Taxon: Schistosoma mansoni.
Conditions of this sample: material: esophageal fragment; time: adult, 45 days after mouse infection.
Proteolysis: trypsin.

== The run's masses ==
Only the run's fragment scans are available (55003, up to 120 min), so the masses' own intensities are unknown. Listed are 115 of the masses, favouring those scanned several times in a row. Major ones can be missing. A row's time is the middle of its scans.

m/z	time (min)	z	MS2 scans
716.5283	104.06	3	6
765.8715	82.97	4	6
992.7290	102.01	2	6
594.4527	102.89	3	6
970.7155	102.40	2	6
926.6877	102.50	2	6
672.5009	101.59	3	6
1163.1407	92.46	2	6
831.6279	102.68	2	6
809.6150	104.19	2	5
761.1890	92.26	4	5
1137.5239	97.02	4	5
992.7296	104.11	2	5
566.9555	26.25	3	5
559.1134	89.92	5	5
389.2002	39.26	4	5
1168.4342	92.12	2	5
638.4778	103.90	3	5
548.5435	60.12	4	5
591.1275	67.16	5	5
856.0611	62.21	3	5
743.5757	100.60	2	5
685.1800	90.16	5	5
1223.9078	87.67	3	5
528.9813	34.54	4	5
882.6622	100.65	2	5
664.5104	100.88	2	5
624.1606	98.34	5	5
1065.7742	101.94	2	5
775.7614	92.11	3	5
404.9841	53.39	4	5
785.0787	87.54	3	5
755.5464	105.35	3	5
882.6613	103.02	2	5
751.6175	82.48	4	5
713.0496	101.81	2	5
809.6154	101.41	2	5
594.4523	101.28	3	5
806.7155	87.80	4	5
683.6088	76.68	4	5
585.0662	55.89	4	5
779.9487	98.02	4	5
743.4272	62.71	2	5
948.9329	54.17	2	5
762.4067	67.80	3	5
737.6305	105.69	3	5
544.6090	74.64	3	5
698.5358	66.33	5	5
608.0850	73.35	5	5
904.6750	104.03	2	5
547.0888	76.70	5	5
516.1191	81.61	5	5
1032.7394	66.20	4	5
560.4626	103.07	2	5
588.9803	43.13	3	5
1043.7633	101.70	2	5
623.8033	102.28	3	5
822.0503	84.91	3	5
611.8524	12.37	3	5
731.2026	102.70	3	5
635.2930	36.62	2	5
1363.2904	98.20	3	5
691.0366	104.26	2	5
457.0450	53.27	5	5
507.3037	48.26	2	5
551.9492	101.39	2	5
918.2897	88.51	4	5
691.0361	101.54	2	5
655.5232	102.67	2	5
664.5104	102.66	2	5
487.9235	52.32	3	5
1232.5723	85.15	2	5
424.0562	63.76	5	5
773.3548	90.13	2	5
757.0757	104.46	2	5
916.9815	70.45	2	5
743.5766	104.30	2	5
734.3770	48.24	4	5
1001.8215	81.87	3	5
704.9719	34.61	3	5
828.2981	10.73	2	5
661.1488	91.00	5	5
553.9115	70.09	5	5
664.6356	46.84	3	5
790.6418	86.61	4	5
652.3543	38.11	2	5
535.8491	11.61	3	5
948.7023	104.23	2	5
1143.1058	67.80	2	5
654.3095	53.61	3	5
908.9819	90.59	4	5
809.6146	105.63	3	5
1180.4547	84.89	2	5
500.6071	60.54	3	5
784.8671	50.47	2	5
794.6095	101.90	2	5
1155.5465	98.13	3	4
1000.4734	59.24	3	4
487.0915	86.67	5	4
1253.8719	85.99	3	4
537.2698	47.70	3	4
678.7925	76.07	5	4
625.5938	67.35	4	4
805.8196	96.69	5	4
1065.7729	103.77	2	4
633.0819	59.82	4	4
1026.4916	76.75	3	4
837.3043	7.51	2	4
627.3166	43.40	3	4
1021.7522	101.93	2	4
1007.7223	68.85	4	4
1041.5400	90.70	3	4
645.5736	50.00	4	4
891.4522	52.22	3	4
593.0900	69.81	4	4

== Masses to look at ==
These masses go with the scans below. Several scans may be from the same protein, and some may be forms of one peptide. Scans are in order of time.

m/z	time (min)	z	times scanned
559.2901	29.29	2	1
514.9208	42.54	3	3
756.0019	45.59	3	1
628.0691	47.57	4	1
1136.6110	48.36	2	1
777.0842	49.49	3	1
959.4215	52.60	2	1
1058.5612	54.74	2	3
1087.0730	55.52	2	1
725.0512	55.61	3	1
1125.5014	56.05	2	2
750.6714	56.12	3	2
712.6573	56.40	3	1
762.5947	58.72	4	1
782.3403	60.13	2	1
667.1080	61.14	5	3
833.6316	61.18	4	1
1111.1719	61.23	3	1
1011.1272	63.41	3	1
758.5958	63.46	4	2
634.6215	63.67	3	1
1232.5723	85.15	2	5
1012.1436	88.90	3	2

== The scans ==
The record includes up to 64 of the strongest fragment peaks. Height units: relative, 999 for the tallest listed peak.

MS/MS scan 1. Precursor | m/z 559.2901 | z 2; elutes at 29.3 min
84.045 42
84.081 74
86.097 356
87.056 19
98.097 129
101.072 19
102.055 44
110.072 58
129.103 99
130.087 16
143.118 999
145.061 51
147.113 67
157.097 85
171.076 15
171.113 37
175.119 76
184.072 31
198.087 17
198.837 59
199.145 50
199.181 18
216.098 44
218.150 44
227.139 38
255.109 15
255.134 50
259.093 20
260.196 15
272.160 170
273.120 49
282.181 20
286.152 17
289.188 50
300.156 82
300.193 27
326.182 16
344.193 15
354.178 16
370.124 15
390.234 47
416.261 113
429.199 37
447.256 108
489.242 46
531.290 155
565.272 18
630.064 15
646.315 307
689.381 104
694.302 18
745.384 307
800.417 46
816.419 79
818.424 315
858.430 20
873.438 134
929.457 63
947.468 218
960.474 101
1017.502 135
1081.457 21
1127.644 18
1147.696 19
Match: [Carbamidomethyl]-IEEELGTAAK
P(correct): 0.85
Lower-ranked matches: anything else, probability 0.15
From: Enolase (ENO, Q27877)
Annotation: {"y_1 +K": 147.113, "y_2 +A": 218.150, "y_3 +A": 289.188, "y_4 +T": 390.234, "y_5 +G": 447.256, "y_7 +EL": 689.381, "y_8 +E": 818.424, "y_9 +E": 947.468, "b_1 +[Carbamidomethyl]-I": 171.113, "b_2 +E": 300.156, "b_3 +E": 429.199, "y_1-H2O": 129.103, "y_1-NH3": 130.087, "y_8-H2O": 800.417, "y_9-H2O": 929.457, "a_1": 143.118, "a_2": 272.160, "int. EE": 259.093, "immonium E-H2O": 84.045, "immonium K-NH3": 84.081, "immonium L/I": 86.097, "immonium E": 102.055}

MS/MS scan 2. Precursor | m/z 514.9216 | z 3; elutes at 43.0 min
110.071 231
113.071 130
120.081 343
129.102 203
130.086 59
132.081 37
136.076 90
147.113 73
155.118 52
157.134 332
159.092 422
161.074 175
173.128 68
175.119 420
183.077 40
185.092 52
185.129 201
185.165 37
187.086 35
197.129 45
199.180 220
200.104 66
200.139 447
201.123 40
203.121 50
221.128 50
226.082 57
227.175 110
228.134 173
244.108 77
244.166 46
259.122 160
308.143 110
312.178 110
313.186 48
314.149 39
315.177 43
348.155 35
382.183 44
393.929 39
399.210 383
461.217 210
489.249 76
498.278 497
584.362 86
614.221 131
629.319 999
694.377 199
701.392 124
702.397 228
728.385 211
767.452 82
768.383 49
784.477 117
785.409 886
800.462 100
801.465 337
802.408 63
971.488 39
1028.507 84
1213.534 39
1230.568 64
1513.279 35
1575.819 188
Match: LAQDSGWGVMVSHR
P(correct): 0.99
From: Enolase (ENO, Q27877)
Annotation: {"y_1 +R": 175.119, "y_2 +H": 312.178, "y_3 +S": 399.210, "y_4 +V": 498.278, "y_5 +M": 629.319, "y_6 +V": 728.385, "y_7 +G": 785.409, "y_8 +W": 971.488, "y_9 +G": 1028.507, "y_11 +DS": 1230.568, "b_2 +LA": 185.129, "b_3 +Q": 313.186, "y_3-NH3": 382.183, "y_7-NH3": 768.383, "y_11-NH3": 1213.534, "a_2": 157.134, "int. AQ": 200.104, "int. GW": 244.108, "immonium H": 110.071, "immonium W": 159.092}

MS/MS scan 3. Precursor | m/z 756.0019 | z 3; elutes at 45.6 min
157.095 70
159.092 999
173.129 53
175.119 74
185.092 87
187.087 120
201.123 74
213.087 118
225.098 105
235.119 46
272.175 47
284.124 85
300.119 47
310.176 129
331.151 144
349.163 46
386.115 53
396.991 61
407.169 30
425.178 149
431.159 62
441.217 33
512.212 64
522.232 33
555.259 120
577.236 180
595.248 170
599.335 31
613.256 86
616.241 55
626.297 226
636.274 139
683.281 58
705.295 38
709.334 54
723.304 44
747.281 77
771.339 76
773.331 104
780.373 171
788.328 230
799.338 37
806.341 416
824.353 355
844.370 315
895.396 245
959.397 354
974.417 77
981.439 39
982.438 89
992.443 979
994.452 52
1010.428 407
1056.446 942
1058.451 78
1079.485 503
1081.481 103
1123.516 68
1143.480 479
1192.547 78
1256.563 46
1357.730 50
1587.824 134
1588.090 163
Match: NPHSAESTWLSPDAM[Oxidation]ANMYK
P(correct): 0.99
From: Enolase (ENO, Q27877)
Annotation: {"y_2 +YK": 310.176, "y_3 +M": 441.217, "y_4 +N": 555.259, "y_5 +A": 626.297, "y_6 +M[Oxidation]": 773.331, "y_7 +A": 844.370, "y_8 +D": 959.397, "y_9 +P": 1056.446, "y_10 +S": 1143.480, "y_11 +L": 1256.563, "b_3 +NPH": 349.163, "b_6 +SAE": 636.274, "b_7 +S": 723.304, "b_8 +T": 824.353, "b_9 +W": 1010.428, "b_10 +L": 1123.516, "y_6-CH4SO": 709.334, "y_7-CH4SO": 780.373, "y_8-CH4SO": 895.396, "y_9-CH4SO": 992.443, "y_10-CH4SO": 1079.485, "b_3-H2O": 331.151, "b_7-H2O": 705.295, "b_8-H2O": 806.341, "b_11-H2O": 1192.547, "a_9": 982.438, "int. SP-CO": 157.095, "int. LS-CO": 173.129, "int. SP": 185.092, "int. LS": 201.123, "int. PD": 213.087, "int. HS": 225.098, "int. PH": 235.119, "int. PDA": 284.124, "int. SPD": 300.119, "int. HSAE": 425.178, "int. PDAM[Oxidation]": 431.159, "int. PHSAE": 522.232, "int. PDAM[Oxidation]AN": 616.241, "immonium W": 159.092}

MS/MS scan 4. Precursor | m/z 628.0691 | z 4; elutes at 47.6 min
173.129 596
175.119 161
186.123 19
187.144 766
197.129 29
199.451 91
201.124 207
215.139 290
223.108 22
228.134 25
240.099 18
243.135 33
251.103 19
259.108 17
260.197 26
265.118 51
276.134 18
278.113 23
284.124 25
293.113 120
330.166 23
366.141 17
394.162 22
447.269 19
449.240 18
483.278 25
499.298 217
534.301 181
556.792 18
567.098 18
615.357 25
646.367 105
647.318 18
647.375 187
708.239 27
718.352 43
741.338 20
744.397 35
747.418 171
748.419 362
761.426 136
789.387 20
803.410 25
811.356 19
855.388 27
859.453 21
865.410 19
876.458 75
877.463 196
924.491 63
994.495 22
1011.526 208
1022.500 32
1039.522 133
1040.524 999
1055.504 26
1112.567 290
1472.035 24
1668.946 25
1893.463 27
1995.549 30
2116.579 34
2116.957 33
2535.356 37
Match: SLELAEQHFQNVTSYNLSSGKR as its M+1 isotope
P(correct): 0.98
From: Farnesyl pyrophosphate synthase (G4VEL6)
Annotation: {"y_1 +R": 175.119, "y_4 +SGK": 447.269, "y_5 +S": 534.301, "y_6 +L": 647.375, "y_7 +N": 761.426, "y_8 +Y": 924.491, "y_9 +S": 1011.526, "y_10 +T": 1112.567, "y_10^2": 556.792, "b_2 +SL": 201.124, "b_3 +E": 330.166, "b_9": 1055.504, "y_7-NH3": 744.397, "y_9-NH3": 994.495, "b_15-H2O^2": 865.410, "b_18-H2O^2": 1022.500, "a_2": 173.129}

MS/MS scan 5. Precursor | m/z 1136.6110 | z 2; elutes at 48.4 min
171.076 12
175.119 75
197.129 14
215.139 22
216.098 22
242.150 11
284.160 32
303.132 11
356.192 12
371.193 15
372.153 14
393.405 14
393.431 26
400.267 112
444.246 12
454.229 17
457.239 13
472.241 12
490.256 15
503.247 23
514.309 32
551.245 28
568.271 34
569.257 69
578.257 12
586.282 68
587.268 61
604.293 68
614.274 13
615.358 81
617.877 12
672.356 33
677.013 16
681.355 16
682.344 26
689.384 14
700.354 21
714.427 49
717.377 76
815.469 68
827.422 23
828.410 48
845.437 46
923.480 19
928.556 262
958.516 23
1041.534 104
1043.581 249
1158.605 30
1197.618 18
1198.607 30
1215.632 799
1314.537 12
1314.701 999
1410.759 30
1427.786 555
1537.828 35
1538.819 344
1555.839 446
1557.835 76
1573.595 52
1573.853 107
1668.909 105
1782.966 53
Match: LTSSTNIQIVGDDLTVTNPKR
P(correct): 0.99
From: Enolase (ENO, Q27877)
Annotation: {"y_1 +R": 175.119, "y_3 +PK": 400.267, "y_4 +N": 514.309, "y_5 +T": 615.358, "y_6 +V": 714.427, "y_7 +T": 815.469, "y_8 +L": 928.556, "y_9 +D": 1043.581, "y_10 +D": 1158.605, "y_11 +G": 1215.632, "y_12 +V": 1314.701, "y_13 +I": 1427.786, "y_14 +Q": 1555.839, "y_15 +I": 1668.909, "y_16 +N": 1782.966, "b_2 +LT": 215.139, "b_5 +SST": 490.256, "b_6 +N": 604.293, "b_7 +I": 717.377, "b_8 +Q": 845.437, "b_9 +I": 958.516, "y_11-H2O": 1197.618, "y_11-NH3": 1198.607, "y_13-NH3": 1410.759, "y_14-H2O": 1537.828, "y_14-NH3": 1538.819, "b_2-H2O": 197.129, "b_3-H2O": 284.160, "b_4-H2O": 371.193, "b_5-H2O": 472.241, "b_6-H2O": 586.282, "b_6-NH3": 587.268, "b_7-NH3": 700.354, "b_8-H2O": 827.422, "b_8-NH3": 828.410, "a_7": 689.384, "int. TN": 216.098, "int. IQ": 242.150, "int. STN": 303.132, "int. NIQ": 356.192, "int. TNIQ": 457.239}

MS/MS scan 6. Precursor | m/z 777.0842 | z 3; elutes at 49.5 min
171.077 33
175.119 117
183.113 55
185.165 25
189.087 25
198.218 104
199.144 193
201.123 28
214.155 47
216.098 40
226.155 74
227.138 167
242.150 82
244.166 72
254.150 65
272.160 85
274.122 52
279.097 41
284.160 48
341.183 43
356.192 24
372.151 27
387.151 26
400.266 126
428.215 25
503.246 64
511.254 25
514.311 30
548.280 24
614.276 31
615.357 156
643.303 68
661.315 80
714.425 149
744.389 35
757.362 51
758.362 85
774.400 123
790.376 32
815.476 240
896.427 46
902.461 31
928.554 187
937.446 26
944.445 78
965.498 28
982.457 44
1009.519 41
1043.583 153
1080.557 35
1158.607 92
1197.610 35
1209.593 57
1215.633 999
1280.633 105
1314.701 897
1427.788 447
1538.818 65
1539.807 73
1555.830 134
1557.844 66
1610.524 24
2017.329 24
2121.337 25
Compared with scan 5, this peptide measures about 57.02 Da heavier. Recurring here: scan 5's y_7, y_8, y_9, y_10, y_11, y_12, y_13 and y_14. Shifted by that mass: scan 5's b_2 to 272.160, b_6 to 661.315, b_7 to 774.400, b_8 to 902.461.
Match: [Carbamidomethyl]-LTSSTNIQIVGDDLTVTNPKR
P(correct): 0.75
Lower-ranked matches: anything else, probability 0.25
From: Enolase (ENO, Q27877), if the peptide is right
Annotation: {"y_1 +R": 175.119, "y_3 +PK": 400.266, "y_4 +N": 514.311, "y_5 +T": 615.357, "y_6 +V": 714.425, "y_7 +T": 815.476, "y_8 +L": 928.554, "y_9 +D": 1043.583, "y_10 +D": 1158.607, "y_11 +G": 1215.633, "y_12 +V": 1314.701, "y_13 +I": 1427.788, "y_14 +Q": 1555.830, "b_2 +[Carbamidomethyl]-LT": 272.160, "b_6": 661.315, "b_7 +I": 774.400, "b_8 +Q": 902.461, "y_11-H2O": 1197.610, "y_14-NH3": 1538.818, "b_2-H2O": 254.150, "b_3-H2O": 341.183, "b_4-H2O": 428.215, "b_6-H2O": 643.303, "a_2": 244.166, "int. TS-H2O": 171.077, "int. TV-H2O": 183.113, "int. TS": 189.087, "int. TV": 201.123, "int. IQ-CO": 214.155, "int. TN": 216.098, "int. PK": 226.155, "int. IQ": 242.150, "int. NIQ": 356.192, "int. VGDD": 387.151}

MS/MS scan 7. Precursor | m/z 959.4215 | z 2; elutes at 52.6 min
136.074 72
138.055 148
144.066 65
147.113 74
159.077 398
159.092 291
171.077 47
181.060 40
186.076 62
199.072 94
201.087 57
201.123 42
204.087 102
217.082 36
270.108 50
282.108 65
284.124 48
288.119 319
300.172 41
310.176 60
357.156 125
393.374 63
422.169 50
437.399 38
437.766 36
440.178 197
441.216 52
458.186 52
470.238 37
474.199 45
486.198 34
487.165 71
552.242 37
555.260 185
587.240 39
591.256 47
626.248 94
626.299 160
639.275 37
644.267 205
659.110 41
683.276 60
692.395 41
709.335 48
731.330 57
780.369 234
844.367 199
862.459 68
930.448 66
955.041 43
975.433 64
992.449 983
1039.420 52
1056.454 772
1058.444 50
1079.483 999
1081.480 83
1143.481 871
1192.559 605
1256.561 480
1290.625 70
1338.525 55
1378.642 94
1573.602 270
Compared with scan 3, the neutral mass is about 348.16 Da lighter. Shared peaks include scan 3's y_2, y_3, y_4, y_5, y_7, y_9, y_10 and y_11. Moved by the same mass: that scan's b_6 to 288.119 (b_3 here).
Match: SAESTWLSPDAM[Oxidation]ANMYK
P(correct): 0.99
From: Enolase (ENO, Q27877)
Annotation: {"y_1 +K": 147.113, "y_2 +Y": 310.176, "y_3 +M": 441.216, "y_4 +N": 555.260, "y_5 +A": 626.299, "y_7 +AM[Oxidation]": 844.367, "y_9 +PD": 1056.454, "y_10 +S": 1143.481, "y_11 +L": 1256.561, "b_2 +SA": 159.077, "b_3 +E": 288.119, "y_6-CH4SO": 709.335, "y_7-CH4SO": 780.369, "y_9-CH4SO": 992.449, "y_9-NH3": 1039.420, "y_10-CH4SO": 1079.483, "y_11-CH4SO": 1192.559, "y_12-CH4SO": 1378.642, "b_3-H2O": 270.108, "b_5-H2O": 458.186, "b_6-H2O": 644.267, "int. ES-H2O": 199.072, "int. AE": 201.087, "int. LS": 201.123, "int. ES": 217.082, "int. PDA": 284.124, "int. WL": 300.172, "immonium Y": 136.074, "immonium W": 159.092}

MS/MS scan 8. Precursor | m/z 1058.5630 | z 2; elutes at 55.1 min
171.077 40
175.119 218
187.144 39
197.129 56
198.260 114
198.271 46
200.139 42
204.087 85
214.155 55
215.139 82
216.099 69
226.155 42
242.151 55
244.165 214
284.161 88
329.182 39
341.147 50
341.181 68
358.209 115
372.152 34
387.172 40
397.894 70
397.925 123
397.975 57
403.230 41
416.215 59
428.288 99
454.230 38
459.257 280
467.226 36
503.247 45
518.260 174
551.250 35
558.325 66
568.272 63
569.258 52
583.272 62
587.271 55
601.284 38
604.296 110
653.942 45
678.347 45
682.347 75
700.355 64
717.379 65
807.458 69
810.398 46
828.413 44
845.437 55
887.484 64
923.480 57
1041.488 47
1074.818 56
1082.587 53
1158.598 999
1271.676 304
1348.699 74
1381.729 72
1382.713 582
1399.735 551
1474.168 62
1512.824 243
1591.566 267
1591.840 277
Against scan 5, the neutral mass is about 156.10 Da lighter. Recurring here: that scan's b_2, b_6, b_7 and b_8. Moved by the same mass: that scan's y_3 to 244.165 (y_2 here), y_4 to 358.209 (y_3 here), y_5 to 459.257 (y_4 here), y_6 to 558.325 (y_5 here), y_9 to 887.484 (y_8 here).
Match: LTSSTNIQIVGDDLTVTNPK
P(correct): 0.99
From: Enolase (ENO, Q27877)
Annotation: {"y_2 +PK": 244.165, "y_3 +N": 358.209, "y_4 +T": 459.257, "y_5 +V": 558.325, "y_8 +DLT": 887.484, "y_11 +VGD": 1158.598, "y_12 +I": 1271.676, "y_13 +Q": 1399.735, "y_14 +I": 1512.824, "b_2 +LT": 215.139, "b_6": 604.296, "b_7 +I": 717.379, "b_8 +Q": 845.437, "y_2-H2O": 226.155, "y_3-NH3": 341.181, "y_13-H2O": 1381.729, "y_13-NH3": 1382.713, "b_2-H2O": 197.129, "b_3-H2O": 284.161, "b_6-NH3": 587.271, "b_7-NH3": 700.355, "b_8-NH3": 828.413, "a_2": 187.144, "int. IQ-CO": 214.155, "int. TN": 216.099, "int. IQ": 242.151, "int. TNI": 329.182, "int. STNI": 416.215}

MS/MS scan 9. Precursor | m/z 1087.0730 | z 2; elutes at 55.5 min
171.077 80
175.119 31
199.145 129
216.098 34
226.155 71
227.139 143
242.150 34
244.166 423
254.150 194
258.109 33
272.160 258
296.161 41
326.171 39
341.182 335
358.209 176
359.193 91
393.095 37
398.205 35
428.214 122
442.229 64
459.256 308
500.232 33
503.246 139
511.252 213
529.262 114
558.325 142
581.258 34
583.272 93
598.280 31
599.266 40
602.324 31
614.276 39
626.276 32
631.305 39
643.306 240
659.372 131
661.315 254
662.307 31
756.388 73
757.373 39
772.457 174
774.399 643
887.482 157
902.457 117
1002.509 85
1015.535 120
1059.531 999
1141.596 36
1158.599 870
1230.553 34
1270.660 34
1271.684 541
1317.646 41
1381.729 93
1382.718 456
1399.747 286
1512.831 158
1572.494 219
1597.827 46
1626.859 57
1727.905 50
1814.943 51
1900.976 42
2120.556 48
Relative to scan 8, this peptide measures about 57.02 Da heavier. The peaks in common include that scan's y_3, y_4, y_5, y_8, y_11, y_12, y_13 and y_14. Moved by the same mass: that scan's b_2 to 272.160, b_6 to 661.315, b_7 to 774.399, b_8 to 902.457.
Match: [Carbamidomethyl]-LTSSTNIQIVGDDLTVTNPK
P(correct): 0.70
Lower-ranked matches: anything else, probability 0.30
From: Enolase (ENO, Q27877), if the peptide is right
Annotation: {"y_2 +PK": 244.166, "y_3 +N": 358.209, "y_4 +T": 459.256, "y_5 +V": 558.325, "y_6 +T": 659.372, "y_7 +L": 772.457, "y_8 +D": 887.482, "y_9 +D": 1002.509, "y_10 +G": 1059.531, "y_11 +V": 1158.599, "y_12 +I": 1271.684, "y_13 +Q": 1399.747, "y_14 +I": 1512.831, "y_15 +N": 1626.859, "y_16 +T": 1727.905, "y_17 +S": 1814.943, "b_2 +[Carbamidomethyl]-LT": 272.160, "b_3 +S": 359.193, "b_6 +STN": 661.315, "b_7 +I": 774.399, "b_8 +Q": 902.457, "b_9 +I": 1015.535, "y_2-H2O": 226.155, "y_2-NH3": 227.139, "y_4-NH3": 442.229, "y_13-H2O": 1381.729, "y_13-NH3": 1382.718, "b_2-H2O": 254.150, "b_3-H2O": 341.182, "b_4-H2O": 428.214, "b_5-H2O": 529.262, "b_6-H2O": 643.306, "b_7-H2O": 756.388, "b_7-NH3": 757.373, "int. TN": 216.098, "int. IQ": 242.150}

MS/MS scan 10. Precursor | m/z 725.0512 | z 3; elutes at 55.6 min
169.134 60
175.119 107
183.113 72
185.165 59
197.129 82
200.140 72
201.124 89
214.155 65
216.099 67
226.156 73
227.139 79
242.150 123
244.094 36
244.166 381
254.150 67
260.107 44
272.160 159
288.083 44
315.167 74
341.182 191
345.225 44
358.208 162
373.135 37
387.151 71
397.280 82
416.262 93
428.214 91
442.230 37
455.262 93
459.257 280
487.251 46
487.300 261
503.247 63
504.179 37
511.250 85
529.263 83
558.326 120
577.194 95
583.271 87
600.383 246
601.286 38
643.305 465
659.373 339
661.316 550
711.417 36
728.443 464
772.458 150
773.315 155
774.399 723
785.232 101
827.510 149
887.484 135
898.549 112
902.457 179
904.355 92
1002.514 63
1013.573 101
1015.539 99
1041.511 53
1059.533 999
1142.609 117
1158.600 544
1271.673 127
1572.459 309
Against scan 8, the neutral mass is about 57.02 Da heavier. Shared peaks include scan 8's y_2, y_3, y_4, y_5, y_8, y_11 and y_12. Shifted by that mass: scan 8's b_2 to 272.160, b_6 to 661.316, b_7 to 774.399, b_8 to 902.457.
Match: [Carbamidomethyl]-LTSSTNIQIVGDDLTVTNPK
P(correct): 0.75
Lower-ranked matches: anything else, probability 0.25
From: Enolase (ENO, Q27877), if the peptide is right
Annotation: {"y_2 +PK": 244.166, "y_3 +N": 358.208, "y_4 +T": 459.257, "y_5 +V": 558.326, "y_6 +T": 659.373, "y_7 +L": 772.458, "y_8 +D": 887.484, "y_9 +D": 1002.514, "y_10 +G": 1059.533, "y_11 +V": 1158.600, "y_12 +I": 1271.673, "b_2 +[Carbamidomethyl]-LT": 272.160, "b_6": 661.316, "b_7 +I": 774.399, "b_8 +Q": 902.457, "b_9 +I": 1015.539, "y_2-H2O": 226.156, "y_2-NH3": 227.139, "y_4-NH3": 442.230, "b_2-H2O": 254.150, "b_3-H2O": 341.182, "b_4-H2O": 428.214, "b_5-H2O": 529.263, "b_6-H2O": 643.305, "int. TV-H2O": 183.113, "int. TV": 201.124, "int. IQ-CO": 214.155, "int. TN": 216.099, "int. IQ": 242.150, "int. GDD": 288.083, "int. VTN": 315.167, "int. VGDD": 387.151}

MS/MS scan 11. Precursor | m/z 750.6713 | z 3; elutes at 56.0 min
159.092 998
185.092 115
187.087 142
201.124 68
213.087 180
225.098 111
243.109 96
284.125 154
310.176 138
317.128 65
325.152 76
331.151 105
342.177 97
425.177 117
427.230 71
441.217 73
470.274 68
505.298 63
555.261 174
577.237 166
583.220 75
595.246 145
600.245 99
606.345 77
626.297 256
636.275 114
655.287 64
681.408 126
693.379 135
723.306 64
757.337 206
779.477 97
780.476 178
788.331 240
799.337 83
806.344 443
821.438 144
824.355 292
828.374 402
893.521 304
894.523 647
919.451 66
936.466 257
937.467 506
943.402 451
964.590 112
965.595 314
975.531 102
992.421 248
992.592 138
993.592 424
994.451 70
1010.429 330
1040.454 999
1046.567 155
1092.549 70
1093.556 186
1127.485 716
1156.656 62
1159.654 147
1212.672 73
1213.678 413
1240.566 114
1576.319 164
Relative to scan 3, the neutral mass is about 15.99 Da lighter. The peaks in common include that scan's b_6, b_7, b_8, b_9, y_2, y_3, y_4 and y_5. Moved by the same mass: that scan's y_6 to 757.337, y_7 to 828.374, y_8 to 943.402, y_9 to 1040.454, y_10 to 1127.485.
Match: NPHSAESTWLSPDAMANMYK
P(correct): 0.99
From: Enolase (ENO, Q27877)
Annotation: {"y_2 +YK": 310.176, "y_3 +M": 441.217, "y_4 +N": 555.261, "y_5 +A": 626.297, "y_6 +M": 757.337, "y_7 +A": 828.374, "y_8 +D": 943.402, "y_9 +P": 1040.454, "y_10 +S": 1127.485, "y_11 +L": 1240.566, "b_6": 636.275, "b_7 +S": 723.306, "b_8 +T": 824.355, "b_9 +W": 1010.429, "b_3-H2O": 331.151, "b_8-H2O": 806.344, "b_9-H2O": 992.421, "int. SP": 185.092, "int. LS": 201.124, "int. PD": 213.087, "int. HS": 225.098, "int. PDA": 284.125, "int. MAN": 317.128, "int. HSAE": 425.177, "int. PDAMAN": 600.245, "immonium W": 159.092}

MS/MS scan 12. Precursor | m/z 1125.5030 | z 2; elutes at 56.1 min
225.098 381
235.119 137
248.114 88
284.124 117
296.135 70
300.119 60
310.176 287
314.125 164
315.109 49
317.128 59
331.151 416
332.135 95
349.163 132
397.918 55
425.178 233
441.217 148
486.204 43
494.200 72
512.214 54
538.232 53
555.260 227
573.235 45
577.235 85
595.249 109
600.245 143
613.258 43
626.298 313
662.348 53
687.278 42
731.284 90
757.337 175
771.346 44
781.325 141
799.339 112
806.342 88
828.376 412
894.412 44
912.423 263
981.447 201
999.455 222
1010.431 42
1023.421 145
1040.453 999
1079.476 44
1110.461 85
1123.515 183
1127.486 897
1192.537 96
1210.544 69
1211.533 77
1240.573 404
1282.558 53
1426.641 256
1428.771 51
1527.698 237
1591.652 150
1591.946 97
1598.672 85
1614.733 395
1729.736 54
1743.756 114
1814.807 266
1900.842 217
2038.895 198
The same neutral mass as scan 11, in a different charge state and at about the same time. Recurring here: that scan's y_3, y_4, y_5, y_6, y_7, y_9, y_10 and y_11.
Match: NPHSAESTWLSPDAMANMYK
P(correct): 0.99
From: Enolase (ENO, Q27877)
Annotation: {"y_2 +YK": 310.176, "y_3 +M": 441.217, "y_4 +N": 555.260, "y_5 +A": 626.298, "y_6 +M": 757.337, "y_7 +A": 828.376, "y_9 +PD": 1040.453, "y_10 +S": 1127.486, "y_11 +L": 1240.573, "y_12 +W": 1426.641, "y_13 +T": 1527.698, "y_14 +S": 1614.733, "y_15 +E": 1743.756, "y_16 +A": 1814.807, "y_18 +HS": 2038.895, "b_3 +NPH": 349.163, "b_9": 1010.431, "b_10 +L": 1123.515, "b_11 +S": 1210.544, "y_4-NH3": 538.232, "y_9-NH3": 1023.421, "y_10-NH3": 1110.461, "b_3-H2O": 331.151, "b_3-NH3": 332.135, "b_8-H2O": 806.342, "b_11-H2O": 1192.537, "int. HS": 225.098, "int. PH": 235.119, "int. PDA": 284.124, "int. HSA": 296.135, "int. SPD": 300.119, "int. MAN": 317.128, "int. HSAE": 425.178, "int. PDAMA": 486.204, "int. PDAMAN": 600.245}

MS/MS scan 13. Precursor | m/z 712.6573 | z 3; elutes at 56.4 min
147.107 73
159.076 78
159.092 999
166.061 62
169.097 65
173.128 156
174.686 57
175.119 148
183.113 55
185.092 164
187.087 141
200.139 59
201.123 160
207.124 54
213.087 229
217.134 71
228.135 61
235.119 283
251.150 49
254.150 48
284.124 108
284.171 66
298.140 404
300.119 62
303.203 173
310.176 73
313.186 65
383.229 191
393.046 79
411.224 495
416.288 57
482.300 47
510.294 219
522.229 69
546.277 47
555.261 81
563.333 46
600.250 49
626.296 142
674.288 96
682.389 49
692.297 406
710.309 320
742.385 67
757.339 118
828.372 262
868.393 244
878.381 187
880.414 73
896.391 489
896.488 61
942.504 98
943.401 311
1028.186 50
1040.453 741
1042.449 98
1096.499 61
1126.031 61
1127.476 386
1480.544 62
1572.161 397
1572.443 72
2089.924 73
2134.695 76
Compared with scan 12, this peptide measures about 114.04 Da lighter. Recurring here: that scan's y_2, y_4, y_5, y_6, y_7, y_9 and y_10. Shifted by that mass: scan 12's b_3 to 235.119 (b_2 here), b_9 to 896.391 (b_8 here), b_11 to 1096.499 (b_10 here).
Match: PHSAESTWLSPDAMANMYK
P(correct): 0.99
From: Enolase (ENO, Q27877)
Annotation: {"y_2 +YK": 310.176, "y_4 +NM": 555.261, "y_5 +A": 626.296, "y_6 +M": 757.339, "y_7 +A": 828.372, "y_8 +D": 943.401, "y_9 +P": 1040.453, "y_10 +S": 1127.476, "b_2 +PH": 235.119, "b_5 +SAE": 522.229, "b_7 +ST": 710.309, "b_8 +W": 896.391, "b_10 +LS": 1096.499, "b_7-H2O": 692.297, "b_8-H2O": 878.381, "a_2": 207.124, "a_8": 868.393, "int. SA": 159.076, "int. LS-CO": 173.128, "int. LS-H2O": 183.113, "int. SP": 185.092, "int. LS": 201.123, "int. PD": 213.087, "int. PDA": 284.124, "int. SPD": 300.119, "immonium W": 159.092}

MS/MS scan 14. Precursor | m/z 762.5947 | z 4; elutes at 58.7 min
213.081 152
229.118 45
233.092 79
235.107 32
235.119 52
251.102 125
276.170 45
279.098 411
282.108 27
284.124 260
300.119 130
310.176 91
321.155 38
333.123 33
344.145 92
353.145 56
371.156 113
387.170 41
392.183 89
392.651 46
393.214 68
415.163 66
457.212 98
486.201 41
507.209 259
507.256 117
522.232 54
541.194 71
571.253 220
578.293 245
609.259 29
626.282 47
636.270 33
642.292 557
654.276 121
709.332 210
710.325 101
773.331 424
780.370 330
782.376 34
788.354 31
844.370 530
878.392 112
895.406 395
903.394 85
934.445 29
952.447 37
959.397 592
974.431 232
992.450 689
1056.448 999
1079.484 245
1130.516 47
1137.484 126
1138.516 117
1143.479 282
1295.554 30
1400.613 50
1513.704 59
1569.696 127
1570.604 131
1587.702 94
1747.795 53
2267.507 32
Against scan 3, this peptide measures about 781.37 Da heavier. Recurring here: scan 3's y_2, y_6, y_7, y_8, y_9 and y_10.
Match: YDLDFKNPHSAESTWLSPDAMANM[Oxidation]YK
P(correct): 0.99
From: Enolase (ENO, Q27877)
Annotation: {"y_2 +YK": 310.176, "y_3 +M[Oxidation]": 457.212, "y_4 +N": 571.253, "y_5 +A": 642.292, "y_6 +M": 773.331, "y_6^2": 387.170, "y_7 +A": 844.370, "y_8 +D": 959.397, "y_9 +P": 1056.448, "y_10 +S": 1143.479, "b_2 +YD": 279.098, "b_3 +L": 392.183, "b_4 +D": 507.209, "b_5 +F": 654.276, "b_6 +K": 782.376, "y_3-CH4SO": 393.214, "y_4-CH4SO": 507.256, "y_5-CH4SO": 578.293, "y_6-CH4SO": 709.332, "y_7-CH4SO": 780.370, "y_9-CH4SO": 992.450, "y_10-CH4SO": 1079.484, "b_5-H2O": 636.270, "b_12-NH3": 1400.613, "b_14-H2O": 1587.702, "a_2": 251.102, "a_5": 626.282, "int. DL": 229.118, "int. PH": 235.119, "int. FK": 276.170, "int. SPD-H2O": 282.108, "int. PDA": 284.124, "int. SPD": 300.119, "int. ANM[Oxidation]": 333.123, "int. DLD": 344.145, "int. SPDA": 371.156, "int. PDAM": 415.163, "int. PDAMA": 486.201, "int. PHSAE": 522.232, "int. PHSAES": 609.259}

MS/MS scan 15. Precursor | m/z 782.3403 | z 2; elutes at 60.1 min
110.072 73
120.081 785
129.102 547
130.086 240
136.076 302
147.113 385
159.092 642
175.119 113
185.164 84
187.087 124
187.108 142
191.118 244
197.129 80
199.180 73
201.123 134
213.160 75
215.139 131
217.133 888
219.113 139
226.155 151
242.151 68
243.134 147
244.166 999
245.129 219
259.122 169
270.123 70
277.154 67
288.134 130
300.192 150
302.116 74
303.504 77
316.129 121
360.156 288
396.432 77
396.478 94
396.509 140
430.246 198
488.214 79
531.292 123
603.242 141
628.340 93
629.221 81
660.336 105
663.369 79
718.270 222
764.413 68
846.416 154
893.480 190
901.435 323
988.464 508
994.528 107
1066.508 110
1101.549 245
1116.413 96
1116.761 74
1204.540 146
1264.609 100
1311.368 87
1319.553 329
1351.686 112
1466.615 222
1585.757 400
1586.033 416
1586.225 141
Match: PFDQDDWETWPK
P(correct): 0.99
From: Enolase (ENO, Q27877)
Annotation: {"y_1 +K": 147.113, "y_2 +P": 244.166, "y_3 +W": 430.246, "y_4 +T": 531.292, "y_5 +E": 660.336, "y_6 +W": 846.416, "y_10": 1319.553, "y_11 +F": 1466.615, "b_2 +PF": 245.129, "b_3 +D": 360.156, "b_4 +Q": 488.214, "b_5 +D": 603.242, "b_6 +D": 718.270, "y_1-H2O": 129.102, "y_1-NH3": 130.086, "y_2-H2O": 226.155, "a_2": 217.133, "int. TW-H2O": 270.123, "int. TW": 288.134, "int. DW": 302.116, "int. WE": 316.129, "immonium F": 120.081, "immonium W": 159.092}

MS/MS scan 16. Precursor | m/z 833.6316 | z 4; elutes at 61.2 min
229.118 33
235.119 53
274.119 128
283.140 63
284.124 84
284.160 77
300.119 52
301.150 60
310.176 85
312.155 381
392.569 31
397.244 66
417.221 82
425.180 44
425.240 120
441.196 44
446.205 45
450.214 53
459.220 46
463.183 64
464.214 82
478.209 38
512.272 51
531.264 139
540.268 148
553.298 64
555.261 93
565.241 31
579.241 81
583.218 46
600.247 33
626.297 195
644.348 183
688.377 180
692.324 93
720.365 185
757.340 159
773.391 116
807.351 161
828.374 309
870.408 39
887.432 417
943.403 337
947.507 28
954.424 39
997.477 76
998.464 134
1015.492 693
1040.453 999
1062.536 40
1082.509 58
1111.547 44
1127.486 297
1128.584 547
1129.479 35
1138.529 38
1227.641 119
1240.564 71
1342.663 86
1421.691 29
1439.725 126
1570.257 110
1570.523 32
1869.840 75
Compared with scan 11, this peptide measures about 1081.51 Da heavier. Recurring here: that scan's y_4, y_5, y_6, y_7, y_8, y_9, y_10 and y_11.
Match: N[Deamidated]GKYDLDFKNPHSAESTWLSPDAMANMYK
P(correct): 0.98
From: Enolase (ENO, Q27877)
Annotation: {"y_2 +YK": 310.176, "y_4 +NM": 555.261, "y_5 +A": 626.297, "y_6 +M": 757.340, "y_7 +A": 828.374, "y_8 +D": 943.403, "y_9 +P": 1040.453, "y_10 +S": 1127.486, "y_11 +L": 1240.564, "b_3 +N[Deamidated]GK": 301.150, "b_4 +Y": 464.214, "b_5 +D": 579.241, "b_6 +L": 692.324, "b_7 +D": 807.351, "b_8 +F": 954.424, "b_9 +K": 1082.509, "b_3-H2O": 283.140, "b_3-NH3": 284.124, "b_4-H2O": 446.205, "int. SPD": 300.119, "int. HSAE": 425.180, "int. PDAMAN": 600.247}

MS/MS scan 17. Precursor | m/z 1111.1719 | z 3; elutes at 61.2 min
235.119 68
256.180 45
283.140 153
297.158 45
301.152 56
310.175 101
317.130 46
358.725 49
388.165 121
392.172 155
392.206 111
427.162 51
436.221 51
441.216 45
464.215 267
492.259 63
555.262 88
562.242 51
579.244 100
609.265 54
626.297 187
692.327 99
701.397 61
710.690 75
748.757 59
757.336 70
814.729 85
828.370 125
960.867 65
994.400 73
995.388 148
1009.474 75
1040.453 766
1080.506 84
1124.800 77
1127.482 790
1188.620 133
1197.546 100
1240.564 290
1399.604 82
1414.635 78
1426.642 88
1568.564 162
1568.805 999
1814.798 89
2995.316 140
The same neutral mass as scan 16, at another charge and at about the same time. The peaks in common include that scan's y_2, y_4, y_5, y_6, y_7, y_9, y_10 and y_11.
Match: N[Deamidated]GKYDLDFKNPHSAESTWLSPDAMANMYK
P(correct): 0.95
From: Enolase (ENO, Q27877)
Annotation: {"y_2 +YK": 310.175, "y_3 +M": 441.216, "y_4 +N": 555.262, "y_5 +A": 626.297, "y_6 +M": 757.336, "y_7 +A": 828.370, "y_9 +PD": 1040.453, "y_10 +S": 1127.482, "y_11 +L": 1240.564, "y_12 +W": 1426.642, "y_16": 1814.798, "b_3 +N[Deamidated]GK": 301.152, "b_4 +Y": 464.215, "b_5 +D": 579.244, "b_6 +L": 692.327, "y_5-NH3": 609.265, "b_3-H2O": 283.140, "a_4": 436.221, "int. PH": 235.119, "int. MAN": 317.130, "int. AMAN": 388.165}

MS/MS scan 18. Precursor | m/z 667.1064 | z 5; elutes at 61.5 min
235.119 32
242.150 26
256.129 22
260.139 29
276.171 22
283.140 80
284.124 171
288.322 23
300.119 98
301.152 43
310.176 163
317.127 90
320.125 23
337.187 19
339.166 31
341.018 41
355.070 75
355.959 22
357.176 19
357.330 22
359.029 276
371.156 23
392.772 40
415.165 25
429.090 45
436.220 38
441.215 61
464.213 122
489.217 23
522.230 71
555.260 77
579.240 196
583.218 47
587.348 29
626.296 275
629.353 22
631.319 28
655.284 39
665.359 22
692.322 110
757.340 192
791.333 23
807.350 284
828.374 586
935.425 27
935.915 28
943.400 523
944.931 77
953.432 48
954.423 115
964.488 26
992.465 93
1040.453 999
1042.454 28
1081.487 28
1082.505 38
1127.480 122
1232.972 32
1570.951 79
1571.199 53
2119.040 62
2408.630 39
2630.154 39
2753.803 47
Same neutral mass as scan 16, at another charge and at about the same time. Shared peaks include that scan's y_2, y_4, y_5, y_6, y_7, y_8, y_9 and y_10.
Match: N[Deamidated]GKYDLDFKNPHSAESTWLSPDAMANMYK
P(correct): 0.98
From: Enolase (ENO, Q27877)
Annotation: {"y_2 +YK": 310.176, "y_3 +M": 441.215, "y_4 +N": 555.260, "y_5 +A": 626.296, "y_6 +M": 757.340, "y_7 +A": 828.374, "y_8 +D": 943.400, "y_9 +P": 1040.453, "y_10 +S": 1127.480, "b_3 +N[Deamidated]GK": 301.152, "b_4 +Y": 464.213, "b_5 +D": 579.240, "b_6 +L": 692.322, "b_7 +D": 807.350, "b_8 +F": 954.423, "b_9 +K": 1082.505, "b_17^2": 953.432, "b_3-H2O": 283.140, "b_3-NH3": 284.124, "b_17-NH3^2": 944.931, "a_4": 436.220, "int. PH": 235.119, "int. FK": 276.171, "int. SPD": 300.119, "int. MAN": 317.127, "int. SPDA": 371.156, "int. PDAM": 415.165, "int. PHSAE": 522.230}

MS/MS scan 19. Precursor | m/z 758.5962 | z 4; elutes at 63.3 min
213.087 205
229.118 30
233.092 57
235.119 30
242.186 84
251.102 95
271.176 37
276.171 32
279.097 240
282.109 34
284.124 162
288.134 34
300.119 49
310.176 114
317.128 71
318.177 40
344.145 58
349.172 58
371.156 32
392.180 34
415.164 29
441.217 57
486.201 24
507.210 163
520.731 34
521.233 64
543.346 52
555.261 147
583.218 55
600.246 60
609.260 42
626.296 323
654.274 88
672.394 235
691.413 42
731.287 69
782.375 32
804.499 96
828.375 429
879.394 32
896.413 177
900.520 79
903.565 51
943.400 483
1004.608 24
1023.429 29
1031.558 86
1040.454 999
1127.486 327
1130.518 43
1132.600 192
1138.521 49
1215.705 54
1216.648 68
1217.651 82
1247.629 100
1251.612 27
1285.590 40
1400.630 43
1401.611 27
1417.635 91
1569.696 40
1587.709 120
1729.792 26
Relative to scan 14, this peptide measures about 15.99 Da lighter. Shared peaks include that scan's b_2, b_3, b_4, b_5, b_6 and y_2. Shifted by that mass: scan 14's y_3 to 441.217, y_4 to 555.261, y_5 to 626.296, y_7 to 828.375, y_8 to 943.400.
Match: YDLDFKNPHSAESTWLSPDAMANMYK
P(correct): 0.99
From: Enolase (ENO, Q27877)
Annotation: {"y_2 +YK": 310.176, "y_3 +M": 441.217, "y_4 +N": 555.261, "y_5 +A": 626.296, "y_7 +AM": 828.375, "y_8 +D": 943.400, "y_9 +P": 1040.454, "y_9^2": 520.731, "y_10 +S": 1127.486, "b_2 +YD": 279.097, "b_3 +L": 392.180, "b_4 +D": 507.210, "b_5 +F": 654.274, "b_6 +K": 782.375, "b_7 +N": 896.413, "b_9 +PH": 1130.518, "b_12 +SAE": 1417.635, "y_9-NH3": 1023.429, "b_7-NH3": 879.394, "b_14-H2O": 1587.709, "a_2": 251.102, "int. PD": 213.087, "int. DL": 229.118, "int. PH": 235.119, "int. FK": 276.171, "int. SPD-H2O": 282.109, "int. PDA": 284.124, "int. TW": 288.134, "int. SPD": 300.119, "int. MAN": 317.128, "int. DLD": 344.145, "int. SPDA": 371.156, "int. PDAM": 415.164, "int. PDAMA": 486.201, "int. PDAMAN": 600.246, "int. PHSAES": 609.260}

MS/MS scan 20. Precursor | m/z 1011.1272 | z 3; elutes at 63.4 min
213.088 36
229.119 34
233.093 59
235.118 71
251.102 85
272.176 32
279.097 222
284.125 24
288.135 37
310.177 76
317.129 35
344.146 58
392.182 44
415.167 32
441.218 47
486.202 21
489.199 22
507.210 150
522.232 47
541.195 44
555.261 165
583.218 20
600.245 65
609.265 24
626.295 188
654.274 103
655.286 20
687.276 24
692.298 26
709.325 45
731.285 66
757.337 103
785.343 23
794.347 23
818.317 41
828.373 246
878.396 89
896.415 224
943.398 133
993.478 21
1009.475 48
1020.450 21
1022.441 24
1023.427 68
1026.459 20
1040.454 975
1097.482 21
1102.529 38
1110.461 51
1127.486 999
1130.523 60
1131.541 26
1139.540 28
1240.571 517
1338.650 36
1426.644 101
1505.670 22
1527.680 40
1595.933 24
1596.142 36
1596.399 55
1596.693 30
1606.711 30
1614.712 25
The same neutral mass as scan 19, at another charge and at about the same time. Recurring here: scan 19's y_2, y_3, y_4, y_5, y_7, y_8, y_9 and y_10.
Match: YDLDFKNPHSAESTWLSPDAMANMYK
P(correct): 0.99
From: Enolase (ENO, Q27877)
Annotation: {"y_2 +YK": 310.177, "y_3 +M": 441.218, "y_4 +N": 555.261, "y_5 +A": 626.295, "y_6 +M": 757.337, "y_7 +A": 828.373, "y_8 +D": 943.398, "y_9 +P": 1040.454, "y_10 +S": 1127.486, "y_11 +L": 1240.571, "y_12 +W": 1426.644, "y_13 +T": 1527.680, "y_14 +S": 1614.712, "b_2 +YD": 279.097, "b_3 +L": 392.182, "b_4 +D": 507.210, "b_5 +F": 654.274, "b_7 +KN": 896.415, "b_8 +P": 993.478, "b_9 +H": 1130.523, "b_12^2 +SAE": 709.325, "y_5-NH3": 609.265, "y_9-H2O": 1022.441, "y_9-NH3": 1023.427, "y_10-NH3": 1110.461, "y_14-H2O": 1596.693, "b_4-H2O": 489.199, "b_7-H2O": 878.396, "b_14-H2O^2": 794.347, "a_2": 251.102, "a_9": 1102.529, "int. PD": 213.088, "int. DL": 229.119, "int. PH": 235.118, "int. PDA": 284.125, "int. TW": 288.135, "int. MAN": 317.129, "int. DLD": 344.146, "int. PDAM": 415.167, "int. PDAMA": 486.202, "int. PHSAE": 522.232, "int. PDAMAN": 600.245}

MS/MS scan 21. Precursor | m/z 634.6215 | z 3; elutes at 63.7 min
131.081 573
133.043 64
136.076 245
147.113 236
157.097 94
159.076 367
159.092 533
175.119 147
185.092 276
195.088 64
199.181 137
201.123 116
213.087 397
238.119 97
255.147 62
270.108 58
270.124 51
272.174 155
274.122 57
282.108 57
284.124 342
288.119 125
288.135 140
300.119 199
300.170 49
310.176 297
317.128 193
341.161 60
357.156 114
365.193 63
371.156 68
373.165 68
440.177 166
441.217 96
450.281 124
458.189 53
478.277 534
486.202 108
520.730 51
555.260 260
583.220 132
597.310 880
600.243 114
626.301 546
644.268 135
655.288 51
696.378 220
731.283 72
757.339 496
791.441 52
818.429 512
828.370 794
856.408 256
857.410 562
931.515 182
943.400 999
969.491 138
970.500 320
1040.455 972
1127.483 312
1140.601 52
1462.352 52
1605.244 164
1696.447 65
Compared with scan 7, this peptide measures about 15.99 Da lighter. Recurring here: that scan's b_2, b_3, y_1, y_2, y_3, y_4 and y_5. Moved by the same mass: that scan's y_7 to 828.370, y_9 to 1040.455, y_10 to 1127.483.
Match: SAESTWLSPDAMANMYK
P(correct): 0.99
From: Enolase (ENO, Q27877)
Annotation: {"y_1 +K": 147.113, "y_2 +Y": 310.176, "y_3 +M": 441.217, "y_4 +N": 555.260, "y_5 +A": 626.301, "y_6 +M": 757.339, "y_7 +A": 828.370, "y_8 +D": 943.400, "y_9 +P": 1040.455, "y_9^2": 520.730, "y_10 +S": 1127.483, "b_2 +SA": 159.076, "b_3 +E": 288.119, "b_3-H2O": 270.108, "b_5-H2O": 458.189, "b_6-H2O": 644.268, "a_2": 131.081, "int. SP-CO": 157.097, "int. SP": 185.092, "int. LS": 201.123, "int. PD": 213.087, "int. TW-H2O": 270.124, "int. WL-CO": 272.174, "int. AMA": 274.122, "int. SPD-H2O": 282.108, "int. PDA": 284.124, "int. TW": 288.135, "int. SPD": 300.119, "int. WL": 300.170, "int. MAN": 317.128, "int. SPDA": 371.156, "int. PDAMA": 486.202, "int. PDAMAN": 600.243, "immonium Y": 136.076, "immonium W": 159.092}

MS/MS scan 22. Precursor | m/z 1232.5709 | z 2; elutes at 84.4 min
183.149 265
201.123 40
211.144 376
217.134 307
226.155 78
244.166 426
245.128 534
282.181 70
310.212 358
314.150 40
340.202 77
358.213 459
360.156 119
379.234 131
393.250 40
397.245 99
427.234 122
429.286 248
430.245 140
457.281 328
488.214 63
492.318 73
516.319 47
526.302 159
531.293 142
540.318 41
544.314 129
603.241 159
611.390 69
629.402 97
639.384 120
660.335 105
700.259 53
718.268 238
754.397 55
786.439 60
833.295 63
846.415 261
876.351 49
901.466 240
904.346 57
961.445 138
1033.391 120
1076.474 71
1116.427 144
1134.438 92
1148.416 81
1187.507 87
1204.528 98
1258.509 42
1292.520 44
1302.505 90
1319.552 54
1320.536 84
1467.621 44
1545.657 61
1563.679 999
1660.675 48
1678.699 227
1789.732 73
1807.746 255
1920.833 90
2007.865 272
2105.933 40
Against scan 15, the neutral mass is about 900.46 Da heavier. Recurring here: scan 15's y_2, y_3, y_4, y_5, y_6 and y_10.
Match: FPIVSIEDPFDQDDWETWPK
P(correct): 0.99
From: Enolase (ENO, Q27877)
Annotation: {"y_2 +PK": 244.166, "y_3 +W": 430.245, "y_4 +T": 531.293, "y_5 +E": 660.335, "y_6 +W": 846.415, "y_7 +D": 961.445, "y_8 +D": 1076.474, "y_9 +Q": 1204.528, "y_10 +D": 1319.552, "y_12 +PF": 1563.679, "y_13 +D": 1678.699, "y_14 +E": 1807.746, "y_15 +I": 1920.833, "y_16 +S": 2007.865, "b_2 +FP": 245.128, "b_3 +I": 358.213, "b_4 +V": 457.281, "b_5 +S": 544.314, "b_7 +IE": 786.439, "b_8 +D": 901.466, "y_2-H2O": 226.155, "y_9-NH3": 1187.507, "y_12-H2O": 1545.657, "y_14-H2O": 1789.732, "b_3-H2O": 340.202, "b_5-H2O": 526.302, "b_6-H2O": 639.384, "a_2": 217.134, "a_4": 429.286, "a_5": 516.319, "int. PI-CO": 183.149, "int. SI": 201.123, "int. PI": 211.144, "int. PIV": 310.212, "int. DPF": 360.156, "int. PIVS": 397.245, "int. PFDQ": 488.214, "int. PFDQD": 603.241, "int. PFDQDD": 718.268}

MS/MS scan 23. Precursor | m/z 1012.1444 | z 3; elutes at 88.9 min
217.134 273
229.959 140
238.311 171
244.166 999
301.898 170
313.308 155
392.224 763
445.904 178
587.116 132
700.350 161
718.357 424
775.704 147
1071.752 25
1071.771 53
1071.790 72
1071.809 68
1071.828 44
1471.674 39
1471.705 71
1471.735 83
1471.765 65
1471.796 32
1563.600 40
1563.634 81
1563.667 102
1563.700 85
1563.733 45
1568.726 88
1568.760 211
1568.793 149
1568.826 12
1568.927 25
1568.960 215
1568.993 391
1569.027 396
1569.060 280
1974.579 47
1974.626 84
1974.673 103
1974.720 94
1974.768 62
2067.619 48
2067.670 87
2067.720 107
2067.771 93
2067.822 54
Compared with scan 22, the neutral mass is about 570.28 Da heavier. Recurring here: scan 22's y_2 and y_12. Moved by the same mass: that scan's b_8 to 1471.735 (b_13 here).
Match: [Gln->pyro-Glu]-QMISKFPIVSIEDPFDQDDWETWPK
P(correct): 0.60
Lower-ranked matches: anything else, probability 0.40
From: Enolase (ENO, Q27877), if the peptide is right
Annotation: {"y_2 +PK": 244.166, "y_12": 1563.667, "b_6": 718.357, "b_13": 1471.735, "b_14 +P": 1568.793, "b_6-H2O": 700.350}

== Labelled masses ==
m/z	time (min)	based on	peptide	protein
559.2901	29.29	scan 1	[Carbamidomethyl]-IEEELGTAAK	ENO
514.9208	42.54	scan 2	LAQDSGWGVMVSHR	ENO
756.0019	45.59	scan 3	NPHSAESTWLSPDAM[Oxidation]ANMYK	ENO
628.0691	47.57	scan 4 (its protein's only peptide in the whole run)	SLELAEQHFQNVTSYNLSSGKR as its M+1 isotope	Farnesyl pyrophosphate synthase (G4VEL6) (rests on one peptide)
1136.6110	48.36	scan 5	LTSSTNIQIVGDDLTVTNPKR	ENO
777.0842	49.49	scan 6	[Carbamidomethyl]-LTSSTNIQIVGDDLTVTNPKR (uncertain)	ENO, if the peptide is right
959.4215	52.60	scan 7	SAESTWLSPDAM[Oxidation]ANMYK	ENO
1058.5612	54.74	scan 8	LTSSTNIQIVGDDLTVTNPK	ENO
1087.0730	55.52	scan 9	[Carbamidomethyl]-LTSSTNIQIVGDDLTVTNPK (uncertain)	ENO, if the peptide is right
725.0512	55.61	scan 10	[Carbamidomethyl]-LTSSTNIQIVGDDLTVTNPK (uncertain)	ENO, if the peptide is right
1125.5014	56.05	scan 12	NPHSAESTWLSPDAMANMYK	ENO
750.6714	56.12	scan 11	NPHSAESTWLSPDAMANMYK	ENO
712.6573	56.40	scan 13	PHSAESTWLSPDAMANMYK	ENO
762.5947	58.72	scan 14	YDLDFKNPHSAESTWLSPDAMANM[Oxidation]YK	ENO
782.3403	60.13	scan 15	PFDQDDWETWPK	ENO
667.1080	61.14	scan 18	N[Deamidated]GKYDLDFKNPHSAESTWLSPDAMANMYK	ENO
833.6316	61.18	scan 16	N[Deamidated]GKYDLDFKNPHSAESTWLSPDAMANMYK	ENO
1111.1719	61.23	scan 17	N[Deamidated]GKYDLDFKNPHSAESTWLSPDAMANMYK	ENO
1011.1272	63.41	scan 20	YDLDFKNPHSAESTWLSPDAMANMYK	ENO
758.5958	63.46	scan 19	YDLDFKNPHSAESTWLSPDAMANMYK	ENO
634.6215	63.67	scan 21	SAESTWLSPDAMANMYK	ENO
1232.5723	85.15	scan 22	FPIVSIEDPFDQDDWETWPK	ENO
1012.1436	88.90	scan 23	[Gln->pyro-Glu]-QMISKFPIVSIEDPFDQDDWETWPK (uncertain)	ENO, if the peptide is right

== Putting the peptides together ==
- Scans 1, 2, 3, 5, 7, 8, 11, 12, 13, 14, 15, 16, 17, 18, 19, 20, 21 and 22: 11 peptides of Enolase (ENO, Q27877). These scans cover residues 254-282, 288-328, 360-373 and 414-423 of its 434 residues. Scans 6, 9, 10 and 23 may belong here too.